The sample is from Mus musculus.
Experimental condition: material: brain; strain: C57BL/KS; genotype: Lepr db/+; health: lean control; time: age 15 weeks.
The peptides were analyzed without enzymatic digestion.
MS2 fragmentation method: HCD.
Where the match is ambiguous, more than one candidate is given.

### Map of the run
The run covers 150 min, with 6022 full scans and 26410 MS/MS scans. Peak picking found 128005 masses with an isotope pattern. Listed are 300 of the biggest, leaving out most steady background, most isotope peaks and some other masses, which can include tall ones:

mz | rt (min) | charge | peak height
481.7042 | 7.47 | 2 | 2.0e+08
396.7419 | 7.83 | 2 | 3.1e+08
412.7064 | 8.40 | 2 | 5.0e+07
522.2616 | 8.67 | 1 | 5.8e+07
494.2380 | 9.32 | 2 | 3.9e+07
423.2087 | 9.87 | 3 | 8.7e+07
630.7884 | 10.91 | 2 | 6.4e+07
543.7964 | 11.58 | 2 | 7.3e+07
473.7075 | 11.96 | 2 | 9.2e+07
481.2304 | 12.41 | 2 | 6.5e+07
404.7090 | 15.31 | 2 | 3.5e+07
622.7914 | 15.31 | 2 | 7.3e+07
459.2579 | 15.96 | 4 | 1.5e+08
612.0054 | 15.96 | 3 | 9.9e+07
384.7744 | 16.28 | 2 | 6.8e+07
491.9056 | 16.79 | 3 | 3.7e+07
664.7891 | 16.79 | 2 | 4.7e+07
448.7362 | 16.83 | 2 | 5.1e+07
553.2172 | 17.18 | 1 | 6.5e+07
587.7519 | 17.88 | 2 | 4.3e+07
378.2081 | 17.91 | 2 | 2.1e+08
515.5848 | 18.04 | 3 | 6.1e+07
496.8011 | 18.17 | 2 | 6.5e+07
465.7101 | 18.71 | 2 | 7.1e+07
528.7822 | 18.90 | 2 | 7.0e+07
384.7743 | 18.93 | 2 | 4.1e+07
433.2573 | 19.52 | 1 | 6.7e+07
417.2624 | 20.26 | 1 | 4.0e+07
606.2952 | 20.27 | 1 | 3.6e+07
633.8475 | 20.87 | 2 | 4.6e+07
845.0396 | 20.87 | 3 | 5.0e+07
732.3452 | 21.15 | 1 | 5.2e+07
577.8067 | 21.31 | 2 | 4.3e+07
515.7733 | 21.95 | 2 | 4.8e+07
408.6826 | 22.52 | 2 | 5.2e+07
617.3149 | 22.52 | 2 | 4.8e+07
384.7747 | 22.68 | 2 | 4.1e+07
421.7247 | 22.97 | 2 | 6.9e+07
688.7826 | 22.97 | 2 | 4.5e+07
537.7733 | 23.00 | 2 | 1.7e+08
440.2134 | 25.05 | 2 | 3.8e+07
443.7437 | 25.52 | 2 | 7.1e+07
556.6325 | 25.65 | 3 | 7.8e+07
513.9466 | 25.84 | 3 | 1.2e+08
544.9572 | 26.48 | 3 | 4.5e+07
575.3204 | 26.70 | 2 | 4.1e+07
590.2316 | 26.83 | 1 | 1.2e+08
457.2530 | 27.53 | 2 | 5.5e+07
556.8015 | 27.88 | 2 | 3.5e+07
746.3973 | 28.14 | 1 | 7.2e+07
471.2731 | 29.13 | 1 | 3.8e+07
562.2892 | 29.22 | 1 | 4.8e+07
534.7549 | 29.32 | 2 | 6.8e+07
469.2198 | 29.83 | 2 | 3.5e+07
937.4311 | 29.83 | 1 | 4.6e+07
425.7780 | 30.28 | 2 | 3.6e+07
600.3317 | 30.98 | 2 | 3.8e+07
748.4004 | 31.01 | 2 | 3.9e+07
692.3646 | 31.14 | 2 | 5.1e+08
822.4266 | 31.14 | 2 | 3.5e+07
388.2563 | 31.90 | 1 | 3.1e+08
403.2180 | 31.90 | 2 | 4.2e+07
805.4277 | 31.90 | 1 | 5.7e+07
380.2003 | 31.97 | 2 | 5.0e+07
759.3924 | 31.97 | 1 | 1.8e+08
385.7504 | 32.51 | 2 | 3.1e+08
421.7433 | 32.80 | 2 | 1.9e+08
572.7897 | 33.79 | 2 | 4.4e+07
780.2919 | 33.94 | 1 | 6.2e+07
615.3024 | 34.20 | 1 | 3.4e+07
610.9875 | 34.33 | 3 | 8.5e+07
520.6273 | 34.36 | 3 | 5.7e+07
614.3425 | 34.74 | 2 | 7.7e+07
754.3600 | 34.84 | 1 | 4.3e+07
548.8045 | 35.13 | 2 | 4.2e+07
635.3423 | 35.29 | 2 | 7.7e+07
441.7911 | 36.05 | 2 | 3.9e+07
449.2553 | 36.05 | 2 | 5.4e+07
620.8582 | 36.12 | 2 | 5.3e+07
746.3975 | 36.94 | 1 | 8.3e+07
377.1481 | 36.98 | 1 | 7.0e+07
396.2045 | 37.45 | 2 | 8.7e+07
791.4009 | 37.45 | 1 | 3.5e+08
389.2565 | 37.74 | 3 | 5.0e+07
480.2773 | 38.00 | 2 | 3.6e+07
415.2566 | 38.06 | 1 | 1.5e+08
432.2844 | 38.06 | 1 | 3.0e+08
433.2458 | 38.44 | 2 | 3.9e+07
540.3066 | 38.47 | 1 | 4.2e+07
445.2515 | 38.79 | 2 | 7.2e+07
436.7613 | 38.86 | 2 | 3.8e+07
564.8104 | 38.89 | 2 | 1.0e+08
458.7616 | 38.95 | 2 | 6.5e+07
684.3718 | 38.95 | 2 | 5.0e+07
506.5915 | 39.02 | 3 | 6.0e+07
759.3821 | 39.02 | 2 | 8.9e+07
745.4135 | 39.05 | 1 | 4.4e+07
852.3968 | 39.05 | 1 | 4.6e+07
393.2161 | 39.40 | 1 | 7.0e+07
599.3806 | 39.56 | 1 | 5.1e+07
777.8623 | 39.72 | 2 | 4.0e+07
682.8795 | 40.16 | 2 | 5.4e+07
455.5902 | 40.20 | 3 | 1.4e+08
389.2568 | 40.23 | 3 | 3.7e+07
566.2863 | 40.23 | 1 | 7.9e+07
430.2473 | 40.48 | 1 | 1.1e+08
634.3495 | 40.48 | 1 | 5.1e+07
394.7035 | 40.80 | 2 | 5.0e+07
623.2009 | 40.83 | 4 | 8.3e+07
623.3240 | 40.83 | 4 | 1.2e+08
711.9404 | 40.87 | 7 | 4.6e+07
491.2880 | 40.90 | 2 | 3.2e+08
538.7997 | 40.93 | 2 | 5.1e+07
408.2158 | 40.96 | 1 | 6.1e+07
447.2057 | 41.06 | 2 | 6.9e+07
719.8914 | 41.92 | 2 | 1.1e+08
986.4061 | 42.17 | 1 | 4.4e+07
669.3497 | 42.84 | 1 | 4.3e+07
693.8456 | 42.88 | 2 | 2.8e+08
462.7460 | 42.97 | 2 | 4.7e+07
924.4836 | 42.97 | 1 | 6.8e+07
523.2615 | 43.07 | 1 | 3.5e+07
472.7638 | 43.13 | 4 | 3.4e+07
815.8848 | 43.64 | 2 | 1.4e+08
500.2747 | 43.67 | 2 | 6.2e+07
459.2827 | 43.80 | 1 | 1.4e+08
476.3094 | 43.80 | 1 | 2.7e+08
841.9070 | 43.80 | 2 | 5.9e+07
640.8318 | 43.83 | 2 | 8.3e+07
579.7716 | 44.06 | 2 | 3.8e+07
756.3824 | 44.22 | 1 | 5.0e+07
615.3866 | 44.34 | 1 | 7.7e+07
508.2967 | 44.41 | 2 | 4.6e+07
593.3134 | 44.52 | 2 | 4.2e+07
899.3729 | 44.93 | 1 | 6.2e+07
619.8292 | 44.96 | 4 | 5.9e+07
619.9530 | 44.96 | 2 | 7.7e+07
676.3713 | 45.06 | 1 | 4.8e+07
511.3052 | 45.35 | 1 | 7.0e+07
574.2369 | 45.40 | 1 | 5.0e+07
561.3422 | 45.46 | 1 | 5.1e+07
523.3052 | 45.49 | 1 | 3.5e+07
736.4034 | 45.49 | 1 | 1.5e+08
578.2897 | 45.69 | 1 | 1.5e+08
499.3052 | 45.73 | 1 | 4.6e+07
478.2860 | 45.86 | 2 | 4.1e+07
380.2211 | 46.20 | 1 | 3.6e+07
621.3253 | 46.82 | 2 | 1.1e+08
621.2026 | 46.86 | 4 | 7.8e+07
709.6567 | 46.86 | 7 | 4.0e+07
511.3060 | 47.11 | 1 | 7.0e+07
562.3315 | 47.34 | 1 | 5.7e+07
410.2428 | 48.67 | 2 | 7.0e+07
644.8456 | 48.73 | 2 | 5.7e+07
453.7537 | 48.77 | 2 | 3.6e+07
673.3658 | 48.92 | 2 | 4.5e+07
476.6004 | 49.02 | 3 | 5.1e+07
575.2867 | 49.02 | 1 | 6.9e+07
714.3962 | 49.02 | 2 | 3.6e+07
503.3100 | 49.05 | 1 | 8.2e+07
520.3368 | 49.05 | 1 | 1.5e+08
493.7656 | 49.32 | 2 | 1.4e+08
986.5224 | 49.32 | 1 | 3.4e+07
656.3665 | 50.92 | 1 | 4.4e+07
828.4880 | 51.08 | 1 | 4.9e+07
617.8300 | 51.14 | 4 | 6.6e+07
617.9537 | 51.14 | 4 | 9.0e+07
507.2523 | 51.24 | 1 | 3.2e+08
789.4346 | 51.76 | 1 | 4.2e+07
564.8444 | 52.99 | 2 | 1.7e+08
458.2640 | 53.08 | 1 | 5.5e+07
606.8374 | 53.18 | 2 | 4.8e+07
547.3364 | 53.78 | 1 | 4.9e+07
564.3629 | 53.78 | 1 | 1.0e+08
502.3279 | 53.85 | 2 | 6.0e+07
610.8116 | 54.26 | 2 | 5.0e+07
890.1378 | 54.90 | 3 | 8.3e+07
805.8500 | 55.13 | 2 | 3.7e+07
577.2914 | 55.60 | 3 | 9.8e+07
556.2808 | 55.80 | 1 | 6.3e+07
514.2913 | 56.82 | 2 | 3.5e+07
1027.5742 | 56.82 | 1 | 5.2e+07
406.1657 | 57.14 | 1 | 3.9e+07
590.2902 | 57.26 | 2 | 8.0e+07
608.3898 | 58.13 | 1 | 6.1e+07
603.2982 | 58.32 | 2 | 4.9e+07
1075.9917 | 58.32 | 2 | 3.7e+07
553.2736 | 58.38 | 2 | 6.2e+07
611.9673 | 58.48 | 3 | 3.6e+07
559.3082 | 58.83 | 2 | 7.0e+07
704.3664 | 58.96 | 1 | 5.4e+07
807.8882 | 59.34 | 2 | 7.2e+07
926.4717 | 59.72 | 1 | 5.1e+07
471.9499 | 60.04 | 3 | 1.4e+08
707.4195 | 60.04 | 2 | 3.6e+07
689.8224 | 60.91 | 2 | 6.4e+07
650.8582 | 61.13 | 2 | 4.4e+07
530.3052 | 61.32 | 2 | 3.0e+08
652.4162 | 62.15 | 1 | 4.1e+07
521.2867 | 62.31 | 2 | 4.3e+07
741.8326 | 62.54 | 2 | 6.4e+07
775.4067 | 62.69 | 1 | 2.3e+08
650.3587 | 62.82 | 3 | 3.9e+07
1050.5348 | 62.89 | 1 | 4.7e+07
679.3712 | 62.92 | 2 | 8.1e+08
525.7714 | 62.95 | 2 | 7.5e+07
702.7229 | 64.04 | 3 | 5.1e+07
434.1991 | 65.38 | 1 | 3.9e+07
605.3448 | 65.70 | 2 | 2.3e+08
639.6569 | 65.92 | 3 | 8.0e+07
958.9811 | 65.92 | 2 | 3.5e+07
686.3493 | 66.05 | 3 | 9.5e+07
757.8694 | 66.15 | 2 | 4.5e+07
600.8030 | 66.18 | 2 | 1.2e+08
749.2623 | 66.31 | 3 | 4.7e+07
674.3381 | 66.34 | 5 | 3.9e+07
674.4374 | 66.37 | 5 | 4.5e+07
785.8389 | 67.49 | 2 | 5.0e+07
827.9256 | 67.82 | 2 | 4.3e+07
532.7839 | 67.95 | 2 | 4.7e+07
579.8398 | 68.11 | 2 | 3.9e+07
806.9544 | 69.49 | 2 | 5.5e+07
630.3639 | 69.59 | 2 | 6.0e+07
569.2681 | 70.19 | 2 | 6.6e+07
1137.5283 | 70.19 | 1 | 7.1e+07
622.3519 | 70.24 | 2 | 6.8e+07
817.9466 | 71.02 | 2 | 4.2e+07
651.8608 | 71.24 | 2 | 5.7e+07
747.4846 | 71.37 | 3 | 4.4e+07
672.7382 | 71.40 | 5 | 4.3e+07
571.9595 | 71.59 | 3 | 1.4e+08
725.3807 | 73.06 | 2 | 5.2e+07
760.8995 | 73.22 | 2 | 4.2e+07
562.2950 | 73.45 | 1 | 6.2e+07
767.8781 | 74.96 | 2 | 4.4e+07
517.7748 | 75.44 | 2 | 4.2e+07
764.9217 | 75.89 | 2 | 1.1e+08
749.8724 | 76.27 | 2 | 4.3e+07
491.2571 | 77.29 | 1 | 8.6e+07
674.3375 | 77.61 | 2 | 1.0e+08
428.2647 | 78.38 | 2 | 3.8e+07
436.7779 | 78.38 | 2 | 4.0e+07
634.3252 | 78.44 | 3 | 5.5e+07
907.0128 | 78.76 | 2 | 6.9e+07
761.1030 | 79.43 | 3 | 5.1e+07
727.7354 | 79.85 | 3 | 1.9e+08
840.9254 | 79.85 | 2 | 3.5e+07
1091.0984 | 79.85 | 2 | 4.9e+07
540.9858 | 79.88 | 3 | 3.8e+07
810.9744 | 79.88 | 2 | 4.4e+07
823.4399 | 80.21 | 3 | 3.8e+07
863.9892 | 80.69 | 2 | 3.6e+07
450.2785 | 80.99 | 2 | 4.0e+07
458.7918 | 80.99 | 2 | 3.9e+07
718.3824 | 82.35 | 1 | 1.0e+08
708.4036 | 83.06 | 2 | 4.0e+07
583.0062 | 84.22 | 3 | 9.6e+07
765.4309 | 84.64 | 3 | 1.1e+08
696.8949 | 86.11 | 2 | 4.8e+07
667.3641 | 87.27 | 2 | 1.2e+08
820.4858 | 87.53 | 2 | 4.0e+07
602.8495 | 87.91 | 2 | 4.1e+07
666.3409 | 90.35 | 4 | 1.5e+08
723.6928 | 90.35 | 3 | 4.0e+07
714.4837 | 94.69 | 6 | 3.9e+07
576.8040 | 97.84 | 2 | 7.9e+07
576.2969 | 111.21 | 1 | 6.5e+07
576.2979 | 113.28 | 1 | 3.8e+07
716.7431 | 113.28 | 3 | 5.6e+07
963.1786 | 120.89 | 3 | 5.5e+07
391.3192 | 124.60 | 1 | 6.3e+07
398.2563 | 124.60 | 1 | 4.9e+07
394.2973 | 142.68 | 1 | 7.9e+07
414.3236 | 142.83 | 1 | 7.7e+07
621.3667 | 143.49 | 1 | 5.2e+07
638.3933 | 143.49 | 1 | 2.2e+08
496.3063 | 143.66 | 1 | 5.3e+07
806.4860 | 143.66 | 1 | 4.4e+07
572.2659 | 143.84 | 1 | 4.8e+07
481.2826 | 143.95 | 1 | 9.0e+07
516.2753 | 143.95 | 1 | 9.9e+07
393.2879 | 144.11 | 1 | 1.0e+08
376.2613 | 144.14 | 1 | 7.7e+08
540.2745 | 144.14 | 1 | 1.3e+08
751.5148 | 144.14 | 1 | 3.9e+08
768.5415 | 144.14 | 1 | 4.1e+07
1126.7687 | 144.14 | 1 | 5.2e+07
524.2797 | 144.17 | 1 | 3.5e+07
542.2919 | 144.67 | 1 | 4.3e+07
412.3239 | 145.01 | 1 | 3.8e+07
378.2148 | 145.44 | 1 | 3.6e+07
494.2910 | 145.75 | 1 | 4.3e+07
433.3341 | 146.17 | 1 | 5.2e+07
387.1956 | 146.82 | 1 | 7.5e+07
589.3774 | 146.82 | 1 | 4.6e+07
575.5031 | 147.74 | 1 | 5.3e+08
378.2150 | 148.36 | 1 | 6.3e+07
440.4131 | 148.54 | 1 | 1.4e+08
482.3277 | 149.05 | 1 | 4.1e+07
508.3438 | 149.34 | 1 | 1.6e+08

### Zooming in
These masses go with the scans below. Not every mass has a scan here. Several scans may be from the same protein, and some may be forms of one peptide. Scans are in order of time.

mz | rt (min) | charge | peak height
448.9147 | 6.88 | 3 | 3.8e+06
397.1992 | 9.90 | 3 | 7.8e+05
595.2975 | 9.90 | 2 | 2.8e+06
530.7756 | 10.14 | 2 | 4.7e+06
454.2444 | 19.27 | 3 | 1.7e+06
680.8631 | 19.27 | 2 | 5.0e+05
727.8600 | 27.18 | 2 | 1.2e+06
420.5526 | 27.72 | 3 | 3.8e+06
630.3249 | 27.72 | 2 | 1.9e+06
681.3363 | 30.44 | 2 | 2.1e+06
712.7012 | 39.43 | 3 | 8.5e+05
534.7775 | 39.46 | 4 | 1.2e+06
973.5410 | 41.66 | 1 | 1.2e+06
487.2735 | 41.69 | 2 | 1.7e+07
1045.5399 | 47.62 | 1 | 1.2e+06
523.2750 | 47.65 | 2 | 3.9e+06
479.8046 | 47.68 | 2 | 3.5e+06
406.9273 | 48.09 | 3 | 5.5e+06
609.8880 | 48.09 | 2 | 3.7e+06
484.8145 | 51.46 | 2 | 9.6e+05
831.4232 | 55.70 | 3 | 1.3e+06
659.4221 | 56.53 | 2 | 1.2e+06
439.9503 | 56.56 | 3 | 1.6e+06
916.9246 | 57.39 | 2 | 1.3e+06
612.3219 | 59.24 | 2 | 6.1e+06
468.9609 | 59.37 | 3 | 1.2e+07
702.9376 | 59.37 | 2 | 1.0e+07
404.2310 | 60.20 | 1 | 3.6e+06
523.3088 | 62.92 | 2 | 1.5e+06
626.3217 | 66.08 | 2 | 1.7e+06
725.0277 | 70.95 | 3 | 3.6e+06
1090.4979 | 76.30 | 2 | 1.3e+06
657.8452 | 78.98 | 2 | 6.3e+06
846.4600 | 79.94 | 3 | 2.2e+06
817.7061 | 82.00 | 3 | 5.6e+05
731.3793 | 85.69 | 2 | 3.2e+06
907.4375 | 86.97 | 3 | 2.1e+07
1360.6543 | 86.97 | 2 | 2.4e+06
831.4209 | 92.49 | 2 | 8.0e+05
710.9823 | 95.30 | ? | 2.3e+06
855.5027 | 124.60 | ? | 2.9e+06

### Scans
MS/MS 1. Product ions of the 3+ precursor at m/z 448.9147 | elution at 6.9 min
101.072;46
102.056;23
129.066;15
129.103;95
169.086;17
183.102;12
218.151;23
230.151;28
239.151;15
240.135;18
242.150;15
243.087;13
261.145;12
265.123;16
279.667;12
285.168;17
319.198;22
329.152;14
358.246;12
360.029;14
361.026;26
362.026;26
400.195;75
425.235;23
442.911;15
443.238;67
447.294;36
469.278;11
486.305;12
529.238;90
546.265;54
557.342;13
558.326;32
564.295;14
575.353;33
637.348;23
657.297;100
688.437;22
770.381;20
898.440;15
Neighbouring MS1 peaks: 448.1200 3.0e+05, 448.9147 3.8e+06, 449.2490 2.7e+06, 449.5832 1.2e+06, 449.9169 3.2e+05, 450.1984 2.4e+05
Fragment ions:
218.151  y(2) +KA
319.198  y(3) +T
447.294  y(4) +K
575.353  y(5) +Q
688.437  y(6) +L
285.168  b(2) +RQ
400.195  b(3) +D
529.238  b(4) +E
265.123  b(4)^2+
657.297  b(5) +Q
329.152  b(5)^2+
770.381  b(6) +L
898.440  b(7) +Q
564.295  b(9)^2+ +KT
557.342  y(5)-H2O
558.326  y(5)-NH3
279.667  y(5)-NH3^2+
442.911  parent-H2O^3+
443.238  parent-NH3^3+
230.151  KT internal
242.150  QL internal
358.246  KTK internal
486.305  QKTK internal
101.072  immonium Q
102.056  immonium E
Candidate: RQDEQLQKTKA (0.99)

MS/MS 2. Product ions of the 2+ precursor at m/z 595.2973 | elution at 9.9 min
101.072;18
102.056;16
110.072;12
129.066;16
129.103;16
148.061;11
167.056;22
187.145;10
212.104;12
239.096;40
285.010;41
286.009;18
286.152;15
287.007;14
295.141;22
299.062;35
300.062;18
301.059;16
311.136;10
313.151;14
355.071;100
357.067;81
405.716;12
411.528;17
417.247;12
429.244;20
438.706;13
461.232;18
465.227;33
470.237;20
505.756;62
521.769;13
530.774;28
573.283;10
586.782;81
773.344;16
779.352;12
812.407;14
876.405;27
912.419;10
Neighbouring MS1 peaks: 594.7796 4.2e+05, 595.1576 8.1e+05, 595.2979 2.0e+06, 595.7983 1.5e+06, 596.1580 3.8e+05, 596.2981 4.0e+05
Fragment ions:
148.061  y(1) +E
417.247  y(3) +RL
286.152  b(2) +RE
773.344  b(6)
465.227  b(7)^2+ +R
521.769  b(8)^2+ +L
912.419  b(7)-NH3
586.782  parent-NH3^2+
101.072  immonium Q
102.056  immonium E
Candidate: REEQTERLE (0.98)

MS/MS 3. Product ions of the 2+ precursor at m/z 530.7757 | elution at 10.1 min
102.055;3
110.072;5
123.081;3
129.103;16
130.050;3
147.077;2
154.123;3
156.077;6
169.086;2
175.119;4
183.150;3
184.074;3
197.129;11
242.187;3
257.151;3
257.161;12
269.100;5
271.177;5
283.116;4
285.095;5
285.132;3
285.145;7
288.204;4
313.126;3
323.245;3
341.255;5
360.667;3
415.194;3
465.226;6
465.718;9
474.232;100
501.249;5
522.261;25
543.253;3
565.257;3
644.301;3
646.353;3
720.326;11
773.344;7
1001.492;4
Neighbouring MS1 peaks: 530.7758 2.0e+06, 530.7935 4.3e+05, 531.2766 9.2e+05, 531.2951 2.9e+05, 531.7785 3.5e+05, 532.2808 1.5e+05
Against scan 2, this peptide measures about 129.04 Da lighter. Recurring here: scan 2's b(6) and b(7)^2+. Moved by the same mass: scan 2's y(3) to 288.204 (y(2) here).
Fragment ions:
288.204  y(2) +RL
646.353  y(5) +QTE
415.194  b(3) +REE
543.253  b(4) +Q
644.301  b(5) +T
773.344  b(6) +E
465.226  b(7)^2+ +R
271.177  y(2)-NH3
522.261  parent-NH3^2+
102.055  immonium E
Candidate: REEQTERL (0.99)

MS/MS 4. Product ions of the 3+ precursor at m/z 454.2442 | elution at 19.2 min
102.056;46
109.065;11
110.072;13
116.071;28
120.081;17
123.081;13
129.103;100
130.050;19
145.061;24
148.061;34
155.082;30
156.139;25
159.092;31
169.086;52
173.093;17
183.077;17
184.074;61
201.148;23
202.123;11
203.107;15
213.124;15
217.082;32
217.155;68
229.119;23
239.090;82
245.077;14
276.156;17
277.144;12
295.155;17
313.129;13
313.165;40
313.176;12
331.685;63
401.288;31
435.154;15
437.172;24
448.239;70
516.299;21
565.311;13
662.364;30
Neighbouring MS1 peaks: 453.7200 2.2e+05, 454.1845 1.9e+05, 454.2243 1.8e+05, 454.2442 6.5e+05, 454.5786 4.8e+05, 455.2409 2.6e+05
Fragment ions:
148.061  y(1) +E
276.156  y(2) +K
516.299  y(8)^2+
130.050  y(1)-H2O
183.077  b(2)-H2O
102.056  a(1)
173.093  a(2)
448.239  parent-H2O^3+
159.092  immonium W
Candidate: EAEWKEKAIKE (0.90)

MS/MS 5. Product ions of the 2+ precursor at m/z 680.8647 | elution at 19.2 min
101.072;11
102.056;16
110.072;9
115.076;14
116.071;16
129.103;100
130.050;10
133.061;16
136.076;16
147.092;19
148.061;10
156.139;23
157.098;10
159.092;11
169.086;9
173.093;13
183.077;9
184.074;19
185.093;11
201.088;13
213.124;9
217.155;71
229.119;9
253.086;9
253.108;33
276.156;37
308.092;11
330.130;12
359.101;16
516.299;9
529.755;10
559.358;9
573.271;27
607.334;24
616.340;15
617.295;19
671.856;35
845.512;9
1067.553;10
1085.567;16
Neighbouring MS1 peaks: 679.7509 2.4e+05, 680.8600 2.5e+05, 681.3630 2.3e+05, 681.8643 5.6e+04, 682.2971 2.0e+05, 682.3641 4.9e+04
The same neutral mass as scan 4, in a different charge state and at about the same time. Recurring here: scan 4's y(1), y(2) and y(8)^2+.
Fragment ions:
148.061  y(1) +E
276.156  y(2) +K
845.512  y(7)
516.299  y(8)^2+ +W
616.340  y(10)^2+ +AE
201.088  b(2) +EA
330.130  b(3) +E
1085.567  b(9)
607.334  b(10)^2+ +K
130.050  y(1)-H2O
183.077  b(2)-H2O
1067.553  b(9)-H2O
102.056  a(1)
173.093  a(2)
671.856  parent-H2O^2+
573.271  EWKE internal
159.092  immonium W
Candidate: EAEWKEKAIKE (0.99)

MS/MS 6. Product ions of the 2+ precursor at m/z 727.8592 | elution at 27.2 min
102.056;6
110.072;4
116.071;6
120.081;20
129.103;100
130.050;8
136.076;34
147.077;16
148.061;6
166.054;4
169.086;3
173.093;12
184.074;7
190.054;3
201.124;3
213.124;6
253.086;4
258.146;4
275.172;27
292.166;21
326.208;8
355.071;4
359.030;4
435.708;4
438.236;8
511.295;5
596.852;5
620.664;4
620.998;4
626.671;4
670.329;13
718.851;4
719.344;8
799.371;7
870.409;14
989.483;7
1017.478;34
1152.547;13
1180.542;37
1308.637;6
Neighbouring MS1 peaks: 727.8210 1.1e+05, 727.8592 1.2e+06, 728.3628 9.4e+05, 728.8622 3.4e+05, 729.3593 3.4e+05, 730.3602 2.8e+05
Fragment ions:
147.077  y(1) +Q
275.172  y(2) +K
438.236  y(3) +Y
670.329  b(6)
799.371  b(7) +E
870.409  b(8) +A
435.708  b(8)^2+
1017.478  b(9) +F
1180.542  b(10) +Y
1308.637  b(11) +K
130.050  y(1)-NH3
258.146  y(2)-NH3
989.483  a(9)
1152.547  a(10)
718.851  parent-H2O^2+
719.344  parent-NH3^2+
292.166  YK internal
102.056  immonium E
120.081  immonium F
136.076  immonium Y
Candidate: NNRVADEAFYKQ (0.99)

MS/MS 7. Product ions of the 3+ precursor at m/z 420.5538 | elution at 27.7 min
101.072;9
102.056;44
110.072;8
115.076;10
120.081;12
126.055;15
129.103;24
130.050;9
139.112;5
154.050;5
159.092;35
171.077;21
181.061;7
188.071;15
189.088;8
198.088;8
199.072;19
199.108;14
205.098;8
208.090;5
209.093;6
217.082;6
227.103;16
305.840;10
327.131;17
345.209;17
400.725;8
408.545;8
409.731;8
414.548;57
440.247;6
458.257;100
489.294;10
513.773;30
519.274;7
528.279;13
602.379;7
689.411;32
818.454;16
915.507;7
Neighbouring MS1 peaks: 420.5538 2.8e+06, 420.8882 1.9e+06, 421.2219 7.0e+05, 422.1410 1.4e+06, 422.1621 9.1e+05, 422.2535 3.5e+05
Fragment ions:
205.098  y(1) +W
489.294  y(3) +RK
602.379  y(4) +I
689.411  y(5) +S
345.209  y(5)^2+
818.454  y(6) +E
409.731  y(6)^2+
915.507  y(7) +P
458.257  y(7)^2+
305.840  y(7)^3+
528.279  b(9)^2+
400.725  y(6)-H2O^2+
513.773  y(8)-H2O^2+
198.088  b(2)-H2O
199.072  b(2)-NH3
327.131  b(3)-H2O
519.274  b(9)-H2O^2+
101.072  a(1)
414.548  parent-H2O^3+
189.088  SE-CO internal
199.108  EP-CO internal
209.093  EP-H2O internal
217.082  SE internal
227.103  EP internal
102.056  immonium E
159.092  immonium W
Candidate: QSEPESIRKW (0.99)

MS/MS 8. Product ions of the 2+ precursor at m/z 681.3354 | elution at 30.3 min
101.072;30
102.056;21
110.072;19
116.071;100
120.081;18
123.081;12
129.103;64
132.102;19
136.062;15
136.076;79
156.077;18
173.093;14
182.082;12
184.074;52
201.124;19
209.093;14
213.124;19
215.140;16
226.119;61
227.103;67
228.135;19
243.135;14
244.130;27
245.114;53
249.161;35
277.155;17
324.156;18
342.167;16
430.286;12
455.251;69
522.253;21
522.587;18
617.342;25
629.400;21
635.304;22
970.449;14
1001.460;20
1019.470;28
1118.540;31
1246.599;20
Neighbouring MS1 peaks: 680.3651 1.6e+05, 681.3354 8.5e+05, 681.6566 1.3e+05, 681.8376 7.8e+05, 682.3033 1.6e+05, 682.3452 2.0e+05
Fragment ions:
116.071  y(1) +P
244.130  y(2) +Q
277.155  b(2) +IY
635.304  b(5) +DKD
1019.470  b(9)
1118.540  b(10) +V
1246.599  b(11) +Q
226.119  y(2)-H2O
227.103  y(2)-NH3
1001.460  b(9)-H2O
249.161  a(2)
101.072  immonium Q
102.056  immonium E
136.076  immonium Y
Candidate: IYDKDPEGTVQP (0.90)

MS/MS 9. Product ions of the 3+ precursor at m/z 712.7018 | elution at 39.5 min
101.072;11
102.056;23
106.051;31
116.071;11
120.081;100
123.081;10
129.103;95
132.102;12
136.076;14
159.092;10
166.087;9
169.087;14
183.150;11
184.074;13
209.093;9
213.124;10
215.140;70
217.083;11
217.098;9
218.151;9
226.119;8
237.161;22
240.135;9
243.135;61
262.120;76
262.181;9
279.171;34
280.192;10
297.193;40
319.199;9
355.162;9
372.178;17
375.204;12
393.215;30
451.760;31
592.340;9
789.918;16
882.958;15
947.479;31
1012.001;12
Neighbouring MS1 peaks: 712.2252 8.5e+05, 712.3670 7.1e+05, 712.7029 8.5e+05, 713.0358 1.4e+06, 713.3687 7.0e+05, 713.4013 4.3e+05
Fragment ions:
218.151  y(2) +KA
319.199  y(3) +T
789.918  y(13)^2+
882.958  y(14)^2+ +W
947.479  y(15)^2+ +E
1012.001  y(16)^2+ +E
243.135  b(2) +LE
372.178  b(3) +E
279.171  y(5)-H2O^2+
215.140  a(2)
101.072  immonium Q
102.056  immonium E
136.076  immonium Y
159.092  immonium W
Candidate: LEEWYARQDEQLQKTKA (0.90)

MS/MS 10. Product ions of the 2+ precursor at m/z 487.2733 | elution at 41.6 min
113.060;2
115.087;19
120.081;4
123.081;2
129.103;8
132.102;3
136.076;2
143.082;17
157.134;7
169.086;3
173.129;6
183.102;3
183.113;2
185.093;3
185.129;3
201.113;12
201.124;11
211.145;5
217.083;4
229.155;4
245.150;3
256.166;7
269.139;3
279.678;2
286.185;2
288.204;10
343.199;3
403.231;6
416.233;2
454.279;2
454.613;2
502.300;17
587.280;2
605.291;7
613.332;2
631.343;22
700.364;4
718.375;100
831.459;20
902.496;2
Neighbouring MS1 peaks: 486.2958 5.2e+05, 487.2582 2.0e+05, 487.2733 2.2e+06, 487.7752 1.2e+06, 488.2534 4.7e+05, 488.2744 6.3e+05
Fragment ions:
132.102  y(1) +L
288.204  y(2) +R
403.231  y(3) +D
502.300  y(4) +V
631.343  y(5) +E
718.375  y(6) +S
831.459  y(7) +I
416.233  y(7)^2+
902.496  y(8) +A
143.082  b(2) +AA
256.166  b(3) +I
343.199  b(4) +S
613.332  y(5)-H2O
700.364  y(6)-H2O
115.087  a(2)
157.134  AI-CO internal
173.129  IS-CO internal
183.113  IS-H2O internal
185.129  AI internal
201.124  IS internal
217.083  SE internal
Candidate: AAISEVDRL (0.99)

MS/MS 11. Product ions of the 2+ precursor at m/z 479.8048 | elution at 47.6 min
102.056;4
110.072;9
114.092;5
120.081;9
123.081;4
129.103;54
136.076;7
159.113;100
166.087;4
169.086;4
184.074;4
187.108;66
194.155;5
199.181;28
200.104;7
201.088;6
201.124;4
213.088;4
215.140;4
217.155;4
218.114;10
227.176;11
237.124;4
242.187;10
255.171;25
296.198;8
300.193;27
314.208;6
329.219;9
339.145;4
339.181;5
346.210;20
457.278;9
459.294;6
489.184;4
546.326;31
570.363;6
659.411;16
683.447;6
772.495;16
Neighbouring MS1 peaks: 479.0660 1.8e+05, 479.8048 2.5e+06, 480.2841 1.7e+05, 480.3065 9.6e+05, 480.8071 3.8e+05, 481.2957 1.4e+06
Fragment ions:
218.114  y(2) +QA
346.210  y(3) +K
459.294  y(4) +L
546.326  y(5) +S
659.411  y(6) +I
772.495  y(7) +L
187.108  b(2) +SV
300.193  b(3) +L
200.104  y(2)-H2O
201.088  y(2)-NH3
159.113  a(2)
199.181  LI-CO internal
201.124  IS internal
227.176  LI internal
242.187  LK internal
296.198  LIS-H2O internal
314.208  LIS internal
329.219  SLK internal
457.278  SLKQ internal
Candidate: SVLISLKQA (0.99)

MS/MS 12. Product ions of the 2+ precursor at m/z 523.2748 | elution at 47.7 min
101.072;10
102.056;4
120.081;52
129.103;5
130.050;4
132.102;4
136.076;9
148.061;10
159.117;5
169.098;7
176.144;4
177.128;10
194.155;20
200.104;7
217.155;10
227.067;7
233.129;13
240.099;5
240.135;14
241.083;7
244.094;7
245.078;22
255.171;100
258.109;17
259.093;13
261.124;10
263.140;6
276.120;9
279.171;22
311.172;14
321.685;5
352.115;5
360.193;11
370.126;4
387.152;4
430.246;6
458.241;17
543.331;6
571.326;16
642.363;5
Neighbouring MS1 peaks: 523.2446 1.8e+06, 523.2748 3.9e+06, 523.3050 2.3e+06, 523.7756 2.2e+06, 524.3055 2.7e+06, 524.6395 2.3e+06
Fragment ions:
148.061  y(1) +E
276.120  y(2) +Q
169.098  b(2) +PA
240.135  b(3) +A
311.172  b(4) +A
458.241  b(5) +F
571.326  b(6) +L
642.363  b(7) +A
130.050  y(1)-H2O
258.109  y(2)-H2O
259.093  y(2)-NH3
387.152  y(3)-NH3
430.246  a(5)
543.331  a(6)
101.072  immonium Q
102.056  immonium E
120.081  immonium F
Candidate: PAAAFLAQQE (0.99)

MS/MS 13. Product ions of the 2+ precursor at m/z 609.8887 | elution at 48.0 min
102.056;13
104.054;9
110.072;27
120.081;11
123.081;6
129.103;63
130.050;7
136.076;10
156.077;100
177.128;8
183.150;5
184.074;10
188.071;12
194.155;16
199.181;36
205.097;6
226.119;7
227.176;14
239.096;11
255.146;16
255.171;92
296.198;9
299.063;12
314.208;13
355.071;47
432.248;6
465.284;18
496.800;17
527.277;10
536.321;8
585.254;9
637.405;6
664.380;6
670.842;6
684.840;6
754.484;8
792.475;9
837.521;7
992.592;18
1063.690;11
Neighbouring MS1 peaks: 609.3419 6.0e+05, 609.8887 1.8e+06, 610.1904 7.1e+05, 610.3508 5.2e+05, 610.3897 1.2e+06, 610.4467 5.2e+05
Fragment ions:
156.077  y(1) +H
255.146  y(2) +V
465.284  y(4) +PL
536.321  y(5) +A
664.380  y(6) +Q
792.475  y(7) +K
992.592  y(9) +SL
496.800  y(9)^2+
227.176  b(2) +LI
314.208  b(3) +S
754.484  b(7)
1063.690  b(10) +PLV
296.198  b(3)-H2O
199.181  a(2)
110.072  immonium H
Candidate: LISLKQAPLVH (0.99)

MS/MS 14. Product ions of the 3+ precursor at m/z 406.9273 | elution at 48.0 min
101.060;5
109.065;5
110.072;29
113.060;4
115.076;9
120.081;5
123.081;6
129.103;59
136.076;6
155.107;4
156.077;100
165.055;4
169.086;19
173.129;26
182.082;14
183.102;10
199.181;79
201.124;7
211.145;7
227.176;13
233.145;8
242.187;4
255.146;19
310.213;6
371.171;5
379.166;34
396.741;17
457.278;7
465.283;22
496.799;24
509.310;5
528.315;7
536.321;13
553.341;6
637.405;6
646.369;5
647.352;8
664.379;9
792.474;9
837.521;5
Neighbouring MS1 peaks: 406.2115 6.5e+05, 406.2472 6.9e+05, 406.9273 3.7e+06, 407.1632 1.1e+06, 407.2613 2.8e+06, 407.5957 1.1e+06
Same neutral mass as scan 13, at another charge and at about the same time. Shared peaks include scan 13's b(2), y(1), y(2), y(4), y(5), y(6), y(7) and y(9)^2+.
Fragment ions:
156.077  y(1) +H
255.146  y(2) +V
465.283  y(4) +PL
233.145  y(4)^2+
536.321  y(5) +A
664.379  y(6) +Q
792.474  y(7) +K
396.741  y(7)^2+
496.799  y(9)^2+ +SL
553.341  y(10)^2+ +I
227.176  b(2) +LI
647.352  y(6)-NH3
199.181  a(2)
173.129  IS-CO internal
201.124  IS internal
211.145  PL internal
242.187  LK internal
310.213  PLV internal
457.278  SLKQ internal
110.072  immonium H
Candidate: LISLKQAPLVH (0.99)

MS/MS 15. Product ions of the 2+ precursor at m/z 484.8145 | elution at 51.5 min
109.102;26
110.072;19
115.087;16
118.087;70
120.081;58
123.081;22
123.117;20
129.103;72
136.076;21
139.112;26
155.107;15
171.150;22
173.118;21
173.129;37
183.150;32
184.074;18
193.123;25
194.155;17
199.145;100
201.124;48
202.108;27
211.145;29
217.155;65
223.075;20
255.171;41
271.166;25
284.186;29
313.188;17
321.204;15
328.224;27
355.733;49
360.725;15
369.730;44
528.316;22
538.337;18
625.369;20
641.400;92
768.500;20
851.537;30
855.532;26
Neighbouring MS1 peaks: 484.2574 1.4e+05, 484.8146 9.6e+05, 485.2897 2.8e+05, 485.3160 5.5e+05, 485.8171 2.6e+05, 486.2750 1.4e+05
Fragment ions:
118.087  y(1) +V
328.224  y(3) +PL
768.500  y(7)
855.532  y(8) +S
201.124  b(2) +IS
641.400  b(6)
321.204  b(6)^2+
369.730  b(7)^2+ +P
851.537  b(8) +L
360.725  b(7)-H2O^2+
173.129  a(2)
Candidate: ISLKQAPLV (0.99)

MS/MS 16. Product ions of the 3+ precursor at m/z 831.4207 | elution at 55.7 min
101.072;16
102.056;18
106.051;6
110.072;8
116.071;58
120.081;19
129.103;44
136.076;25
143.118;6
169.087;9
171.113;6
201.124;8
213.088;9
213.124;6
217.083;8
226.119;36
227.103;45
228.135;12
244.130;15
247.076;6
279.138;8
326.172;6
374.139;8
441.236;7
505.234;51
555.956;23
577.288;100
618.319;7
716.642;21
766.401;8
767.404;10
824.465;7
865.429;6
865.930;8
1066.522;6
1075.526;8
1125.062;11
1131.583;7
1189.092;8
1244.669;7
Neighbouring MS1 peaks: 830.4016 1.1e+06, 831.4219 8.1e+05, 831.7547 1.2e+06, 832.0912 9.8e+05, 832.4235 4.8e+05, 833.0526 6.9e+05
Fragment ions:
116.071  y(1) +P
244.130  y(2) +Q
824.465  b(9)
1131.583  b(12) +GSY
1244.669  b(13) +I
1075.526  b(21)^2+
1125.062  b(22)^2+ +V
1189.092  b(23)^2+ +Q
226.119  y(2)-H2O
227.103  y(2)-NH3
326.172  y(3)-NH3
1066.522  b(21)-H2O^2+
228.135  GAV internal
101.072  immonium Q
102.056  immonium E
136.076  immonium Y
Candidate: PKGVNTGAVGSYIYDKDPEGTVQP (0.90)

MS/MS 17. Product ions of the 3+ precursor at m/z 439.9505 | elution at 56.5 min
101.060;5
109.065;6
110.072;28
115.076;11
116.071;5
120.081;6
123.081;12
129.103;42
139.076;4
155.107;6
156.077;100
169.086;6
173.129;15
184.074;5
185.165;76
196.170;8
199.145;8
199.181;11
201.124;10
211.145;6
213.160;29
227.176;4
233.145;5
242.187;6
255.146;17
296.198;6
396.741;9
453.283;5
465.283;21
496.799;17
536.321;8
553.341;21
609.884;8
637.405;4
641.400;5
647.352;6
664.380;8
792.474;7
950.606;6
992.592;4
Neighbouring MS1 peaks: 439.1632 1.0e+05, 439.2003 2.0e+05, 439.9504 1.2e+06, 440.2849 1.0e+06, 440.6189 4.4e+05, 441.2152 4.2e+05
Compared with scan 13, this peptide measures about 99.07 Da heavier. Recurring here: scan 13's y(1), y(2), y(4), y(5), y(6), y(7), y(9) and y(9)^2+.
Fragment ions:
156.077  y(1) +H
255.146  y(2) +V
465.283  y(4) +PL
233.145  y(4)^2+
536.321  y(5) +A
664.380  y(6) +Q
792.474  y(7) +K
396.741  y(7)^2+
453.283  y(8)^2+ +L
992.592  y(9) +S
496.799  y(9)^2+
553.341  y(10)^2+ +I
609.884  y(11)^2+ +L
213.160  b(2) +VL
950.606  b(9)
647.352  y(6)-NH3
185.165  a(2)
173.129  IS-CO internal
199.181  LI-CO internal
201.124  IS internal
211.145  PL internal
227.176  LI internal
242.187  LK internal
110.072  immonium H
Candidate: VLISLKQAPLVH (0.99)

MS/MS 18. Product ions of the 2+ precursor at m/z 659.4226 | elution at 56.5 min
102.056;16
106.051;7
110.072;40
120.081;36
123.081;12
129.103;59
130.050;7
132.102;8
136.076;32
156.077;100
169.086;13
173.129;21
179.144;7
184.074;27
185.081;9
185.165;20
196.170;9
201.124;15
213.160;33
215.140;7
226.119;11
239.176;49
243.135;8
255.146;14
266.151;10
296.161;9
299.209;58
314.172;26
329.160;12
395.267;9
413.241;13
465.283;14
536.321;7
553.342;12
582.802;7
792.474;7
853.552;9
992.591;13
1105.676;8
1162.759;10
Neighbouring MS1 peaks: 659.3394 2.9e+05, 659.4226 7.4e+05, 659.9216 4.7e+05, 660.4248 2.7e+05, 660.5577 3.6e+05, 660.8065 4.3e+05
Same neutral mass as scan 17, at another charge and at about the same time. Recurring here: scan 17's b(2), y(1), y(2), y(4), y(5), y(7), y(9) and y(10)^2+.
Fragment ions:
156.077  y(1) +H
255.146  y(2) +V
465.283  y(4) +PL
536.321  y(5) +A
792.474  y(7) +KQ
992.591  y(9) +SL
1105.676  y(10) +I
553.342  y(10)^2+
213.160  b(2) +VL
853.552  b(8)
1162.759  b(11) +PLV
395.267  b(4)-H2O
185.165  a(2)
110.072  immonium H
Candidate: VLISLKQAPLVH (0.99)

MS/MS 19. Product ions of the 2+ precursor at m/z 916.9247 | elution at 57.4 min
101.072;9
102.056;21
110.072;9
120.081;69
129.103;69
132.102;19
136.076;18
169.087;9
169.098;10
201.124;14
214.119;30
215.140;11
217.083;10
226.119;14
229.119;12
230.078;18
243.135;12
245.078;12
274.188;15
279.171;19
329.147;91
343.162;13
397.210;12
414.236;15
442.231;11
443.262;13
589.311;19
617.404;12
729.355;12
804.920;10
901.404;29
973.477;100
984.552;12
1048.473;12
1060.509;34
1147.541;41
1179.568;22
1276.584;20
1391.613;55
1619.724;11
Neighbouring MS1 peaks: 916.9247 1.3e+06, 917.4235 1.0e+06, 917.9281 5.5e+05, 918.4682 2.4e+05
Fragment ions:
274.188  y(2) +RV
589.311  y(4) +WE
973.477  y(8)
1060.509  y(9) +S
1147.541  y(10) +S
1276.584  y(11) +E
1391.613  y(12) +D
1619.724  y(14) +DI
214.119  b(2) +VN
329.147  b(3) +D
442.231  b(4) +I
414.236  a(4)
201.124  DI-CO internal
217.083  ES internal
229.119  DI internal
230.078  ND internal
245.078  DE internal
343.162  NDI internal
102.056  immonium E
Candidate: VNDIDESSPGTEWERV (0.99)

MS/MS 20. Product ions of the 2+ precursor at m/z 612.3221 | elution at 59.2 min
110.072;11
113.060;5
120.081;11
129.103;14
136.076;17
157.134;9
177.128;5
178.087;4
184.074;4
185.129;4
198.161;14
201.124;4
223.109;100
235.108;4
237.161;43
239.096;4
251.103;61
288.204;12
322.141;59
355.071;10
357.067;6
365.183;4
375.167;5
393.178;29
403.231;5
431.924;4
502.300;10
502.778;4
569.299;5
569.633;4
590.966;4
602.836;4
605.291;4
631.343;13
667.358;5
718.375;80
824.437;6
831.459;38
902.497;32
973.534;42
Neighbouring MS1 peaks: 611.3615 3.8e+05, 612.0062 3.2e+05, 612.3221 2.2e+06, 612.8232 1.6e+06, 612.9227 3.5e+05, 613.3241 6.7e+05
Relative to scan 10, the neutral mass is about 250.10 Da heavier. Recurring here: that scan's y(2), y(3), y(4), y(5), y(6), y(7) and y(8). Shifted by that mass: that scan's b(2) to 393.178 (b(4) here).
Fragment ions:
288.204  y(2) +RL
403.231  y(3) +D
502.300  y(4) +V
631.343  y(5) +E
718.375  y(6) +S
831.459  y(7) +I
902.497  y(8) +A
973.534  y(9) +A
251.103  b(2) +SY
322.141  b(3) +A
393.178  b(4) +A
375.167  b(4)-H2O
223.109  a(2)
365.183  a(4)
157.134  AI-CO internal
185.129  AI internal
201.124  IS internal
235.108  YA internal
136.076  immonium Y
Candidate: SYAAISEVDRL (0.99)

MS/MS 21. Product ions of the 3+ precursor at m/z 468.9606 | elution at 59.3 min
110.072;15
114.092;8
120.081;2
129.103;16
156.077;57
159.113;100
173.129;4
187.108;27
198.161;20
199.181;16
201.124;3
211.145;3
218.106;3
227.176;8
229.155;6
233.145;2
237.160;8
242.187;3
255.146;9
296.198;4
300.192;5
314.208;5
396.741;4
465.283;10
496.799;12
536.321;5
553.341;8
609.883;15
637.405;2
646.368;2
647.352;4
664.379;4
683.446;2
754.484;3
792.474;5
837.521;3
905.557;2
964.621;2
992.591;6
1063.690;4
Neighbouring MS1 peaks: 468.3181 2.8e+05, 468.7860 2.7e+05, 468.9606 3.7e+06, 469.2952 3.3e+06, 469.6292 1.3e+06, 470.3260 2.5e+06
Relative to scan 18, the neutral mass is about 87.03 Da heavier. Shared peaks include scan 18's y(1), y(2), y(4), y(5), y(7), y(9) and y(10)^2+. Moved by the same mass: scan 18's b(2) to 300.192 (b(3) here).
Fragment ions:
156.077  y(1) +H
255.146  y(2) +V
465.283  y(4) +PL
233.145  y(4)^2+
536.321  y(5) +A
664.379  y(6) +Q
792.474  y(7) +K
396.741  y(7)^2+
905.557  y(8) +L
992.591  y(9) +S
496.799  y(9)^2+
553.341  y(10)^2+ +I
609.883  y(11)^2+ +L
187.108  b(2) +SV
300.192  b(3) +L
647.352  y(6)-NH3
159.113  a(2)
173.129  IS-CO internal
199.181  LI-CO internal
201.124  IS internal
211.145  PL internal
227.176  LI internal
242.187  LK internal
296.198  LIS-H2O internal
314.208  LIS internal
110.072  immonium H
Candidate: SVLISLKQAPLVH (0.99)

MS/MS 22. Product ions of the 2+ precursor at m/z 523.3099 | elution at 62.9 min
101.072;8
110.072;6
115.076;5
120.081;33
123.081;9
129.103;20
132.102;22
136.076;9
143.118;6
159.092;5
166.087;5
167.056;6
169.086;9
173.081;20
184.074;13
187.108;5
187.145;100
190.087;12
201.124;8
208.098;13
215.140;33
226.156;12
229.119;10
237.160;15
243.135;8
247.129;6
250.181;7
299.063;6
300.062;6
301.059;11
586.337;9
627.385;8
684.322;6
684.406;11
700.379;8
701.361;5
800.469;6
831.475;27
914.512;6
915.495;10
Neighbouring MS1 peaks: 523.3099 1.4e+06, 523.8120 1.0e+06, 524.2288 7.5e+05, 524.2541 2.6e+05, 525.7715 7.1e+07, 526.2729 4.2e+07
Fragment ions:
132.102  y(1) +I
627.385  y(6)
684.406  y(7) +G
831.475  y(8) +F
215.140  b(2) +TL
800.469  b(8)
914.512  b(9) +N
229.119  y(2)-NH3
187.145  a(2)
226.156  PK internal
120.081  immonium F
Candidate: TLFGPKGVNI (0.99)

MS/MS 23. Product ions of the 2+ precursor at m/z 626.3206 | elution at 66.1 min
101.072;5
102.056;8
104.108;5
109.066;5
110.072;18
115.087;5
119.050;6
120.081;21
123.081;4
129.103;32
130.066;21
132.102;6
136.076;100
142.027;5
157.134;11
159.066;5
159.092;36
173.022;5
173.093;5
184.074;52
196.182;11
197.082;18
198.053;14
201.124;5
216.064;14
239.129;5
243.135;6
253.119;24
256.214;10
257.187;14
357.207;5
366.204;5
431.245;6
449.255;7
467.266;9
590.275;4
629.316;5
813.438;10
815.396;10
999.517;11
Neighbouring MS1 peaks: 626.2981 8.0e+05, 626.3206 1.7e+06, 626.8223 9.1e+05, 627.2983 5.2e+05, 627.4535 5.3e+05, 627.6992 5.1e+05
Fragment ions: none
Candidate: unidentified

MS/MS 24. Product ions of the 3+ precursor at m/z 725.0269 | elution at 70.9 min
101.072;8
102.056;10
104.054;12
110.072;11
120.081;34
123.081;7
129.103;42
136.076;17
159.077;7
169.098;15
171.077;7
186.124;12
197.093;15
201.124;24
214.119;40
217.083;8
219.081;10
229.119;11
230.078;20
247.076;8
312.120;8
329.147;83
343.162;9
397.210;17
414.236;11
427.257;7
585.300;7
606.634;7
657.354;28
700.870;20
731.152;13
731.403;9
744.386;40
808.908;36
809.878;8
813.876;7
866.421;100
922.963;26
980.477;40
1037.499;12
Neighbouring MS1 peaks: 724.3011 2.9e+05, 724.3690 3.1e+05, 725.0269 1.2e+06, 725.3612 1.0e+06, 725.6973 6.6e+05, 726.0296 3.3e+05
Fragment ions:
657.354  y(11)^2+
700.870  y(12)^2+ +S
744.386  y(13)^2+ +S
808.908  y(14)^2+ +E
866.421  y(15)^2+ +D
922.963  y(16)^2+ +I
980.477  y(17)^2+ +D
1037.499  y(18)^2+ +N
214.119  b(2) +VN
329.147  b(3) +D
197.093  b(2)-NH3
312.120  b(3)-NH3
186.124  a(2)
159.077  GT internal
201.124  DI-CO internal
217.083  ES internal
229.119  DI internal
230.078  ND internal
343.162  NDI internal
102.056  immonium E
Candidate: VNDIDESSPGTEWERVARL (0.90)

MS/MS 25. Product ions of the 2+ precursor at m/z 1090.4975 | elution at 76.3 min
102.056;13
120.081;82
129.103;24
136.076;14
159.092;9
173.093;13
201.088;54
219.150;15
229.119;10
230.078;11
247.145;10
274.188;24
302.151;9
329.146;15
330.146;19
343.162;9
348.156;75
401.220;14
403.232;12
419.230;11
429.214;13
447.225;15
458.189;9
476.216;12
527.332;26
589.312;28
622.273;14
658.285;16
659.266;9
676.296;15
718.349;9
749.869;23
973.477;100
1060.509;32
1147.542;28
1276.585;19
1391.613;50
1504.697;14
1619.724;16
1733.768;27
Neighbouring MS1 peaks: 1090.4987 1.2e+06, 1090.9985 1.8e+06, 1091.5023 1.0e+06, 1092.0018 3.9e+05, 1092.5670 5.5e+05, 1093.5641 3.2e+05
Against scan 19, the neutral mass is about 347.15 Da heavier. The peaks in common include that scan's y(2), y(4), y(8), y(9), y(10), y(11), y(12) and y(14). Shifted by that mass: that scan's b(3) to 676.296 (b(6) here).
Fragment ions:
274.188  y(2) +RV
403.232  y(3) +E
589.312  y(4) +W
718.349  y(5) +E
973.477  y(8) +PGT
1060.509  y(9) +S
1147.542  y(10) +S
1276.585  y(11) +E
1391.613  y(12) +D
1504.697  y(13) +I
1619.724  y(14) +D
1733.768  y(15) +N
201.088  b(2) +EA
348.156  b(3) +F
447.225  b(4) +V
676.296  b(6) +ND
330.146  b(3)-H2O
429.214  b(4)-H2O
658.285  b(6)-H2O
659.266  b(6)-NH3
102.056  a(1)
173.093  a(2)
419.230  a(4)
219.150  FV-CO internal
229.119  DI internal
230.078  ND internal
247.145  FV internal
329.146  VND internal
343.162  NDI internal
458.189  NDID internal
476.216  FVND internal
120.081  immonium F
159.092  immonium W
Candidate: EAFVNDIDESSPGTEWERV (0.99)

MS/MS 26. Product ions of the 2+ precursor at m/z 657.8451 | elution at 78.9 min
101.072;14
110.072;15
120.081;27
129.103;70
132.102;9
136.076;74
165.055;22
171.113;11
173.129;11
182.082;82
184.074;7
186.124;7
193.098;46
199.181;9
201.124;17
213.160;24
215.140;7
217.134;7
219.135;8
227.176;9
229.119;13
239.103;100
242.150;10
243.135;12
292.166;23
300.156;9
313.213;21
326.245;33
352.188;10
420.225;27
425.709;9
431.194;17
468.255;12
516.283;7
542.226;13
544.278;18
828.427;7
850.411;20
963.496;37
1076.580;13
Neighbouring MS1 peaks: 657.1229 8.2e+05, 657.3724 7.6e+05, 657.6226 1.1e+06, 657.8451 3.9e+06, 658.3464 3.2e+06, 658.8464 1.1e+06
Fragment ions:
182.082  y(1) +Y
239.103  y(2) +G
352.188  y(3) +I
292.166  b(2) +YK
420.225  b(3) +Q
850.411  b(7)
425.709  b(7)^2+
963.496  b(8) +L
1076.580  b(9) +I
171.113  IG internal
199.181  LI-CO internal
201.124  DL-CO internal
227.176  LI internal
229.119  DL internal
300.156  ADL internal
431.194  PFAD internal
544.278  PFADL internal
101.072  immonium Q
120.081  immonium F
136.076  immonium Y
Candidate: YKQPFADLIGY (0.99)

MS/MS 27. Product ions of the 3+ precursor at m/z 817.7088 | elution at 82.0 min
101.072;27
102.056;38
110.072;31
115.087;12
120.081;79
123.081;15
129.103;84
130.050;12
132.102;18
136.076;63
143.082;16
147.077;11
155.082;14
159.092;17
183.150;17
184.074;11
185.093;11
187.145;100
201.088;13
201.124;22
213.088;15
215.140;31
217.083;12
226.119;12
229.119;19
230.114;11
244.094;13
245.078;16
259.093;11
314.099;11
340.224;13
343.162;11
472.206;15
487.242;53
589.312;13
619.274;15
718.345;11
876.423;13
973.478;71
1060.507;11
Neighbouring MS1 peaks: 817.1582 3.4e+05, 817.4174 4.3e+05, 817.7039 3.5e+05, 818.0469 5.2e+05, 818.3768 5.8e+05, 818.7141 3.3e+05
Compared with scan 25, the neutral mass is about 271.12 Da heavier. The peaks in common include scan 25's y(4) and y(8). Moved by the same mass: scan 25's b(2) to 472.206 (b(5) here), b(3) to 619.274 (b(6) here), b(4) to 718.345 (b(7) here).
Fragment ions:
589.312  y(4)
876.423  y(7) +GTE
973.478  y(8) +P
487.242  y(8)^2+
143.082  b(2) +AA
472.206  b(5) +EEA
619.274  b(6) +F
718.345  b(7) +V
1060.507  b(10) +NDI
115.087  a(2)
343.162  NDI internal
102.056  immonium E
120.081  immonium F
159.092  immonium W
Candidate: AAEEAFVNDIDESSPGTEWERV (0.90)

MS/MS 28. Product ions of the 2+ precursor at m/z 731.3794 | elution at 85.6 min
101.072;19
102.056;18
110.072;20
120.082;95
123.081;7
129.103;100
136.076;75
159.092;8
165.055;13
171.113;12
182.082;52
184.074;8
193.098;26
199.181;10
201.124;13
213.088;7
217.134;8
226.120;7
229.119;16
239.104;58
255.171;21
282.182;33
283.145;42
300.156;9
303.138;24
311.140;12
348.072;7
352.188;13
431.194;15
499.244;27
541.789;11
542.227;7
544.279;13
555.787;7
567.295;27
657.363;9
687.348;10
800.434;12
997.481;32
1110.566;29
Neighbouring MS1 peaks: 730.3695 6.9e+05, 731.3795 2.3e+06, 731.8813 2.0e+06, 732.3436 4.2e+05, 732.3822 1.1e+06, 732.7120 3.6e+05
Compared with scan 26, the neutral mass is about 147.07 Da heavier. Shared peaks include scan 26's y(1), y(2) and y(3). Moved by the same mass, divided by the ion's charge: scan 26's b(3) to 567.295 (b(4) here), b(7) to 997.481 (b(8) here), b(7)^2+ to 499.244 (b(8)^2+ here), b(8) to 1110.566 (b(9) here).
Fragment ions:
182.082  y(1) +Y
239.104  y(2) +G
352.188  y(3) +I
311.140  b(2) +FY
567.295  b(4) +KQ
997.481  b(8)
499.244  b(8)^2+
1110.566  b(9) +L
555.787  b(9)^2+
283.145  a(2)
171.113  IG internal
201.124  DL-CO internal
226.120  QP internal
229.119  DL internal
300.156  ADL internal
431.194  PFAD internal
544.279  PFADL internal
657.363  PFADLI internal
101.072  immonium Q
120.082  immonium F
136.076  immonium Y
Candidate: FYKQPFADLIGY (0.99)

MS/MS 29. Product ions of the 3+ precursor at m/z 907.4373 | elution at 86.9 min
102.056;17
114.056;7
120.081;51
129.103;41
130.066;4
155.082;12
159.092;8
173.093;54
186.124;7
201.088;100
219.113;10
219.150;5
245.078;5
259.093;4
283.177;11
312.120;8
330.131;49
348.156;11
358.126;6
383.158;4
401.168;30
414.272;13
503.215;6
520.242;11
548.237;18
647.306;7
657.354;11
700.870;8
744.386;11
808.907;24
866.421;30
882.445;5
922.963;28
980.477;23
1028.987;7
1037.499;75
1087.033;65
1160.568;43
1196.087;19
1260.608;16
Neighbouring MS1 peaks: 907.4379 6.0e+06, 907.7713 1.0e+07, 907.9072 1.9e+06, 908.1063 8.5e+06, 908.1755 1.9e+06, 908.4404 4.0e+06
Relative to scan 24, the neutral mass is about 547.23 Da heavier. Shared peaks include scan 24's y(11)^2+, y(12)^2+, y(13)^2+, y(14)^2+, y(15)^2+, y(16)^2+, y(17)^2+ and y(18)^2+.
Fragment ions:
657.354  y(11)^2+
700.870  y(12)^2+ +S
744.386  y(13)^2+ +S
808.907  y(14)^2+ +E
866.421  y(15)^2+ +D
922.963  y(16)^2+ +I
980.477  y(17)^2+ +D
1037.499  y(18)^2+ +N
1087.033  y(19)^2+ +V
1160.568  y(20)^2+ +F
1196.087  y(21)^2+ +A
1260.608  y(22)^2+ +E
201.088  b(2) +AE
330.131  b(3) +E
401.168  b(4) +A
548.237  b(5) +F
647.306  b(6) +V
1028.987  y(18)-NH3^2+
312.120  b(3)-H2O
383.158  b(4)-H2O
173.093  a(2)
520.242  a(5)
155.082  PG internal
219.113  AF internal
245.078  DE internal
259.093  EE internal
348.156  EAF internal
102.056  immonium E
120.081  immonium F
159.092  immonium W
Candidate: AEEAFVNDIDESSPGTEWERVARL (0.99)

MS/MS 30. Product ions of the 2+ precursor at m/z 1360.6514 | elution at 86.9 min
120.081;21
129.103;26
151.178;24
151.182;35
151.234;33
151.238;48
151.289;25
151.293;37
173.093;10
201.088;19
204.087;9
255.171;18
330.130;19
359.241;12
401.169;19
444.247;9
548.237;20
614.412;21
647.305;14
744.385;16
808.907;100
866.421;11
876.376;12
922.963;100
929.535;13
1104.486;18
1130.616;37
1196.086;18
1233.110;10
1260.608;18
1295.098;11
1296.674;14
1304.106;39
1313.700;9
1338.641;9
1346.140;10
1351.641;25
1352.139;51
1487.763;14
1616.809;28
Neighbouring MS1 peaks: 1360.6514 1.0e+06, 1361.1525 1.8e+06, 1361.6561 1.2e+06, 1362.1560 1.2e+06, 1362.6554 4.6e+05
The same neutral mass as scan 29, at another charge and at about the same time. Shared peaks include that scan's b(5), b(6), y(13)^2+, y(14)^2+, y(15)^2+, y(16)^2+, y(21)^2+ and y(22)^2+.
Fragment ions:
359.241  y(3) +ARL
614.412  y(5) +RV
929.535  y(7) +WE
1313.700  y(11)
1487.763  y(13) +SS
744.385  y(13)^2+
1616.809  y(14) +E
808.907  y(14)^2+
866.421  y(15)^2+ +D
922.963  y(16)^2+ +I
1196.086  y(21)^2+
1260.608  y(22)^2+ +E
201.088  b(2) +AE
330.130  b(3) +E
401.169  b(4) +A
548.237  b(5) +F
647.305  b(6) +V
876.376  b(8) +ND
1104.486  b(10) +ID
1295.098  b(23)^2+
1296.674  y(11)-NH3
173.093  a(2)
1351.641  parent-H2O^2+
1352.139  parent-NH3^2+
120.081  immonium F
Candidate: AEEAFVNDIDESSPGTEWERVARL (0.99)

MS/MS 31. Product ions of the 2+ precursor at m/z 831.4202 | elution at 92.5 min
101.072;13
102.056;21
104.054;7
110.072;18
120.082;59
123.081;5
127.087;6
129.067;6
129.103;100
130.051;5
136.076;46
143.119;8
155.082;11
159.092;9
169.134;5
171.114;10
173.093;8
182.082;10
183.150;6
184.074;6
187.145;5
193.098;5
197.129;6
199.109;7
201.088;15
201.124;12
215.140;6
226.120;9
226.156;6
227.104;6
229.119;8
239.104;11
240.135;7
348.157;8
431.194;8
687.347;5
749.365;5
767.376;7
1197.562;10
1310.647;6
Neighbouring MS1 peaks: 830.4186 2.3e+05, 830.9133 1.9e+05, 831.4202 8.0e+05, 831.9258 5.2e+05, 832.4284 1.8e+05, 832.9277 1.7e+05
Compared with scan 28, this peptide measures about 200.08 Da heavier. The peaks in common include that scan's y(1) and y(2). Moved by the same mass: that scan's b(4) to 767.376 (b(6) here), b(8) to 1197.562 (b(10) here), b(9) to 1310.647 (b(11) here).
Fragment ions:
182.082  y(1) +Y
239.104  y(2) +G
201.088  b(2) +EA
348.157  b(3) +F
767.376  b(6) +YKQ
1197.562  b(10)
1310.647  b(11) +L
749.365  b(6)-H2O
102.056  a(1)
173.093  a(2)
143.119  IG-CO internal
171.114  IG internal
201.124  DL-CO internal
226.120  QP internal
229.119  DL internal
431.194  PFAD internal
101.072  immonium Q
120.082  immonium F
136.076  immonium Y
Candidate: EAFYKQPFADLIGY (0.99)

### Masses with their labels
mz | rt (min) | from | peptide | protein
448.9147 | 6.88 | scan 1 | RQDEQLQKTKA | Clta
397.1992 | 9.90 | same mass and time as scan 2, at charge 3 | REEQTERLE | Clta
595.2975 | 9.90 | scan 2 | REEQTERLE | Clta
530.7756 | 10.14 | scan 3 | REEQTERL | Clta
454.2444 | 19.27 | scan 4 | EAEWKEKAIKE | Clta
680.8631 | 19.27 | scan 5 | EAEWKEKAIKE | Clta
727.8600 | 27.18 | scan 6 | NNRVADEAFYKQ | Clta
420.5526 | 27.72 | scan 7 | QSEPESIRKW | Clta
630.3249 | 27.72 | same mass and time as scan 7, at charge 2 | QSEPESIRKW | Clta
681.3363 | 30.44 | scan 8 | IYDKDPEGTVQP | Crip2
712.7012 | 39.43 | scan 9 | LEEWYARQDEQLQKTKA | Clta
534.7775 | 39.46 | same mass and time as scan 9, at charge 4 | LEEWYARQDEQLQKTKA | Clta
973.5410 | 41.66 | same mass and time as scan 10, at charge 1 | AAISEVDRL | Clta
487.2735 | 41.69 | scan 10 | AAISEVDRL | Clta
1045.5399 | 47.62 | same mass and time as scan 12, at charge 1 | PAAAFLAQQE | Clta (or a close relative)
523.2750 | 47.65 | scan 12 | PAAAFLAQQE | Clta (or a close relative)
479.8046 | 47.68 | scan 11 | SVLISLKQA | Clta
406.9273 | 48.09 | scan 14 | LISLKQAPLVH | Clta
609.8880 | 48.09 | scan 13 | LISLKQAPLVH | Clta
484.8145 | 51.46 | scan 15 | ISLKQAPLV | Clta
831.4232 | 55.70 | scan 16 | PKGVNTGAVGSYIYDKDPEGTVQP | Crip2
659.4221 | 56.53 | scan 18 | VLISLKQAPLVH | Clta
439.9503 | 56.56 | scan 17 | VLISLKQAPLVH | Clta
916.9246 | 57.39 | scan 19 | VNDIDESSPGTEWERV | Clta
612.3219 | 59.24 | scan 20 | SYAAISEVDRL | Clta
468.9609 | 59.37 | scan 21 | SVLISLKQAPLVH | Clta
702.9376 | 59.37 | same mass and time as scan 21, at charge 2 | SVLISLKQAPLVH | Clta
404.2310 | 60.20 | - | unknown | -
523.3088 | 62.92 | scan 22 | TLFGPKGVNI | Crip2
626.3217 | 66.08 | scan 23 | unknown | -
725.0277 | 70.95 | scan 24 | VNDIDESSPGTEWERVARL | Clta
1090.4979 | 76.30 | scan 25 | EAFVNDIDESSPGTEWERV | Clta
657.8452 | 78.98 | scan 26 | YKQPFADLIGY | Clta
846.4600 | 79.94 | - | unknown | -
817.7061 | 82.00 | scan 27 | AAEEAFVNDIDESSPGTEWERV | Clta
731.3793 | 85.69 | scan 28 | FYKQPFADLIGY | Clta
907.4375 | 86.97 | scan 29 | AEEAFVNDIDESSPGTEWERVARL | Clta
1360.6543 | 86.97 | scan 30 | AEEAFVNDIDESSPGTEWERVARL | Clta
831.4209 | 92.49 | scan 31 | EAFYKQPFADLIGY | Clta
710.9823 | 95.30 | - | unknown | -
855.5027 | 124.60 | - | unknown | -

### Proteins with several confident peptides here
- Scans 1, 2, 3, 4, 5, 6, 7, 9, 10, 11, 12, 13, 14, 15, 17, 18, 19, 20, 21, 24, 25, 26, 27, 28, 29, 30 and 31: 23 peptides of Clathrin light chain A (Clta, O08585). These scans cover residues 31-40, 92-121, 131-178, 180-204 and 223-235 of its 235 residues. 1 of the peptides could also come from a close relative.
- Scans 8, 16 and 22: 3 peptides of Cysteine-rich protein 2 (Crip2, Q9DCT8). These scans cover residues 60-69 and 185-208 of its 208 residues.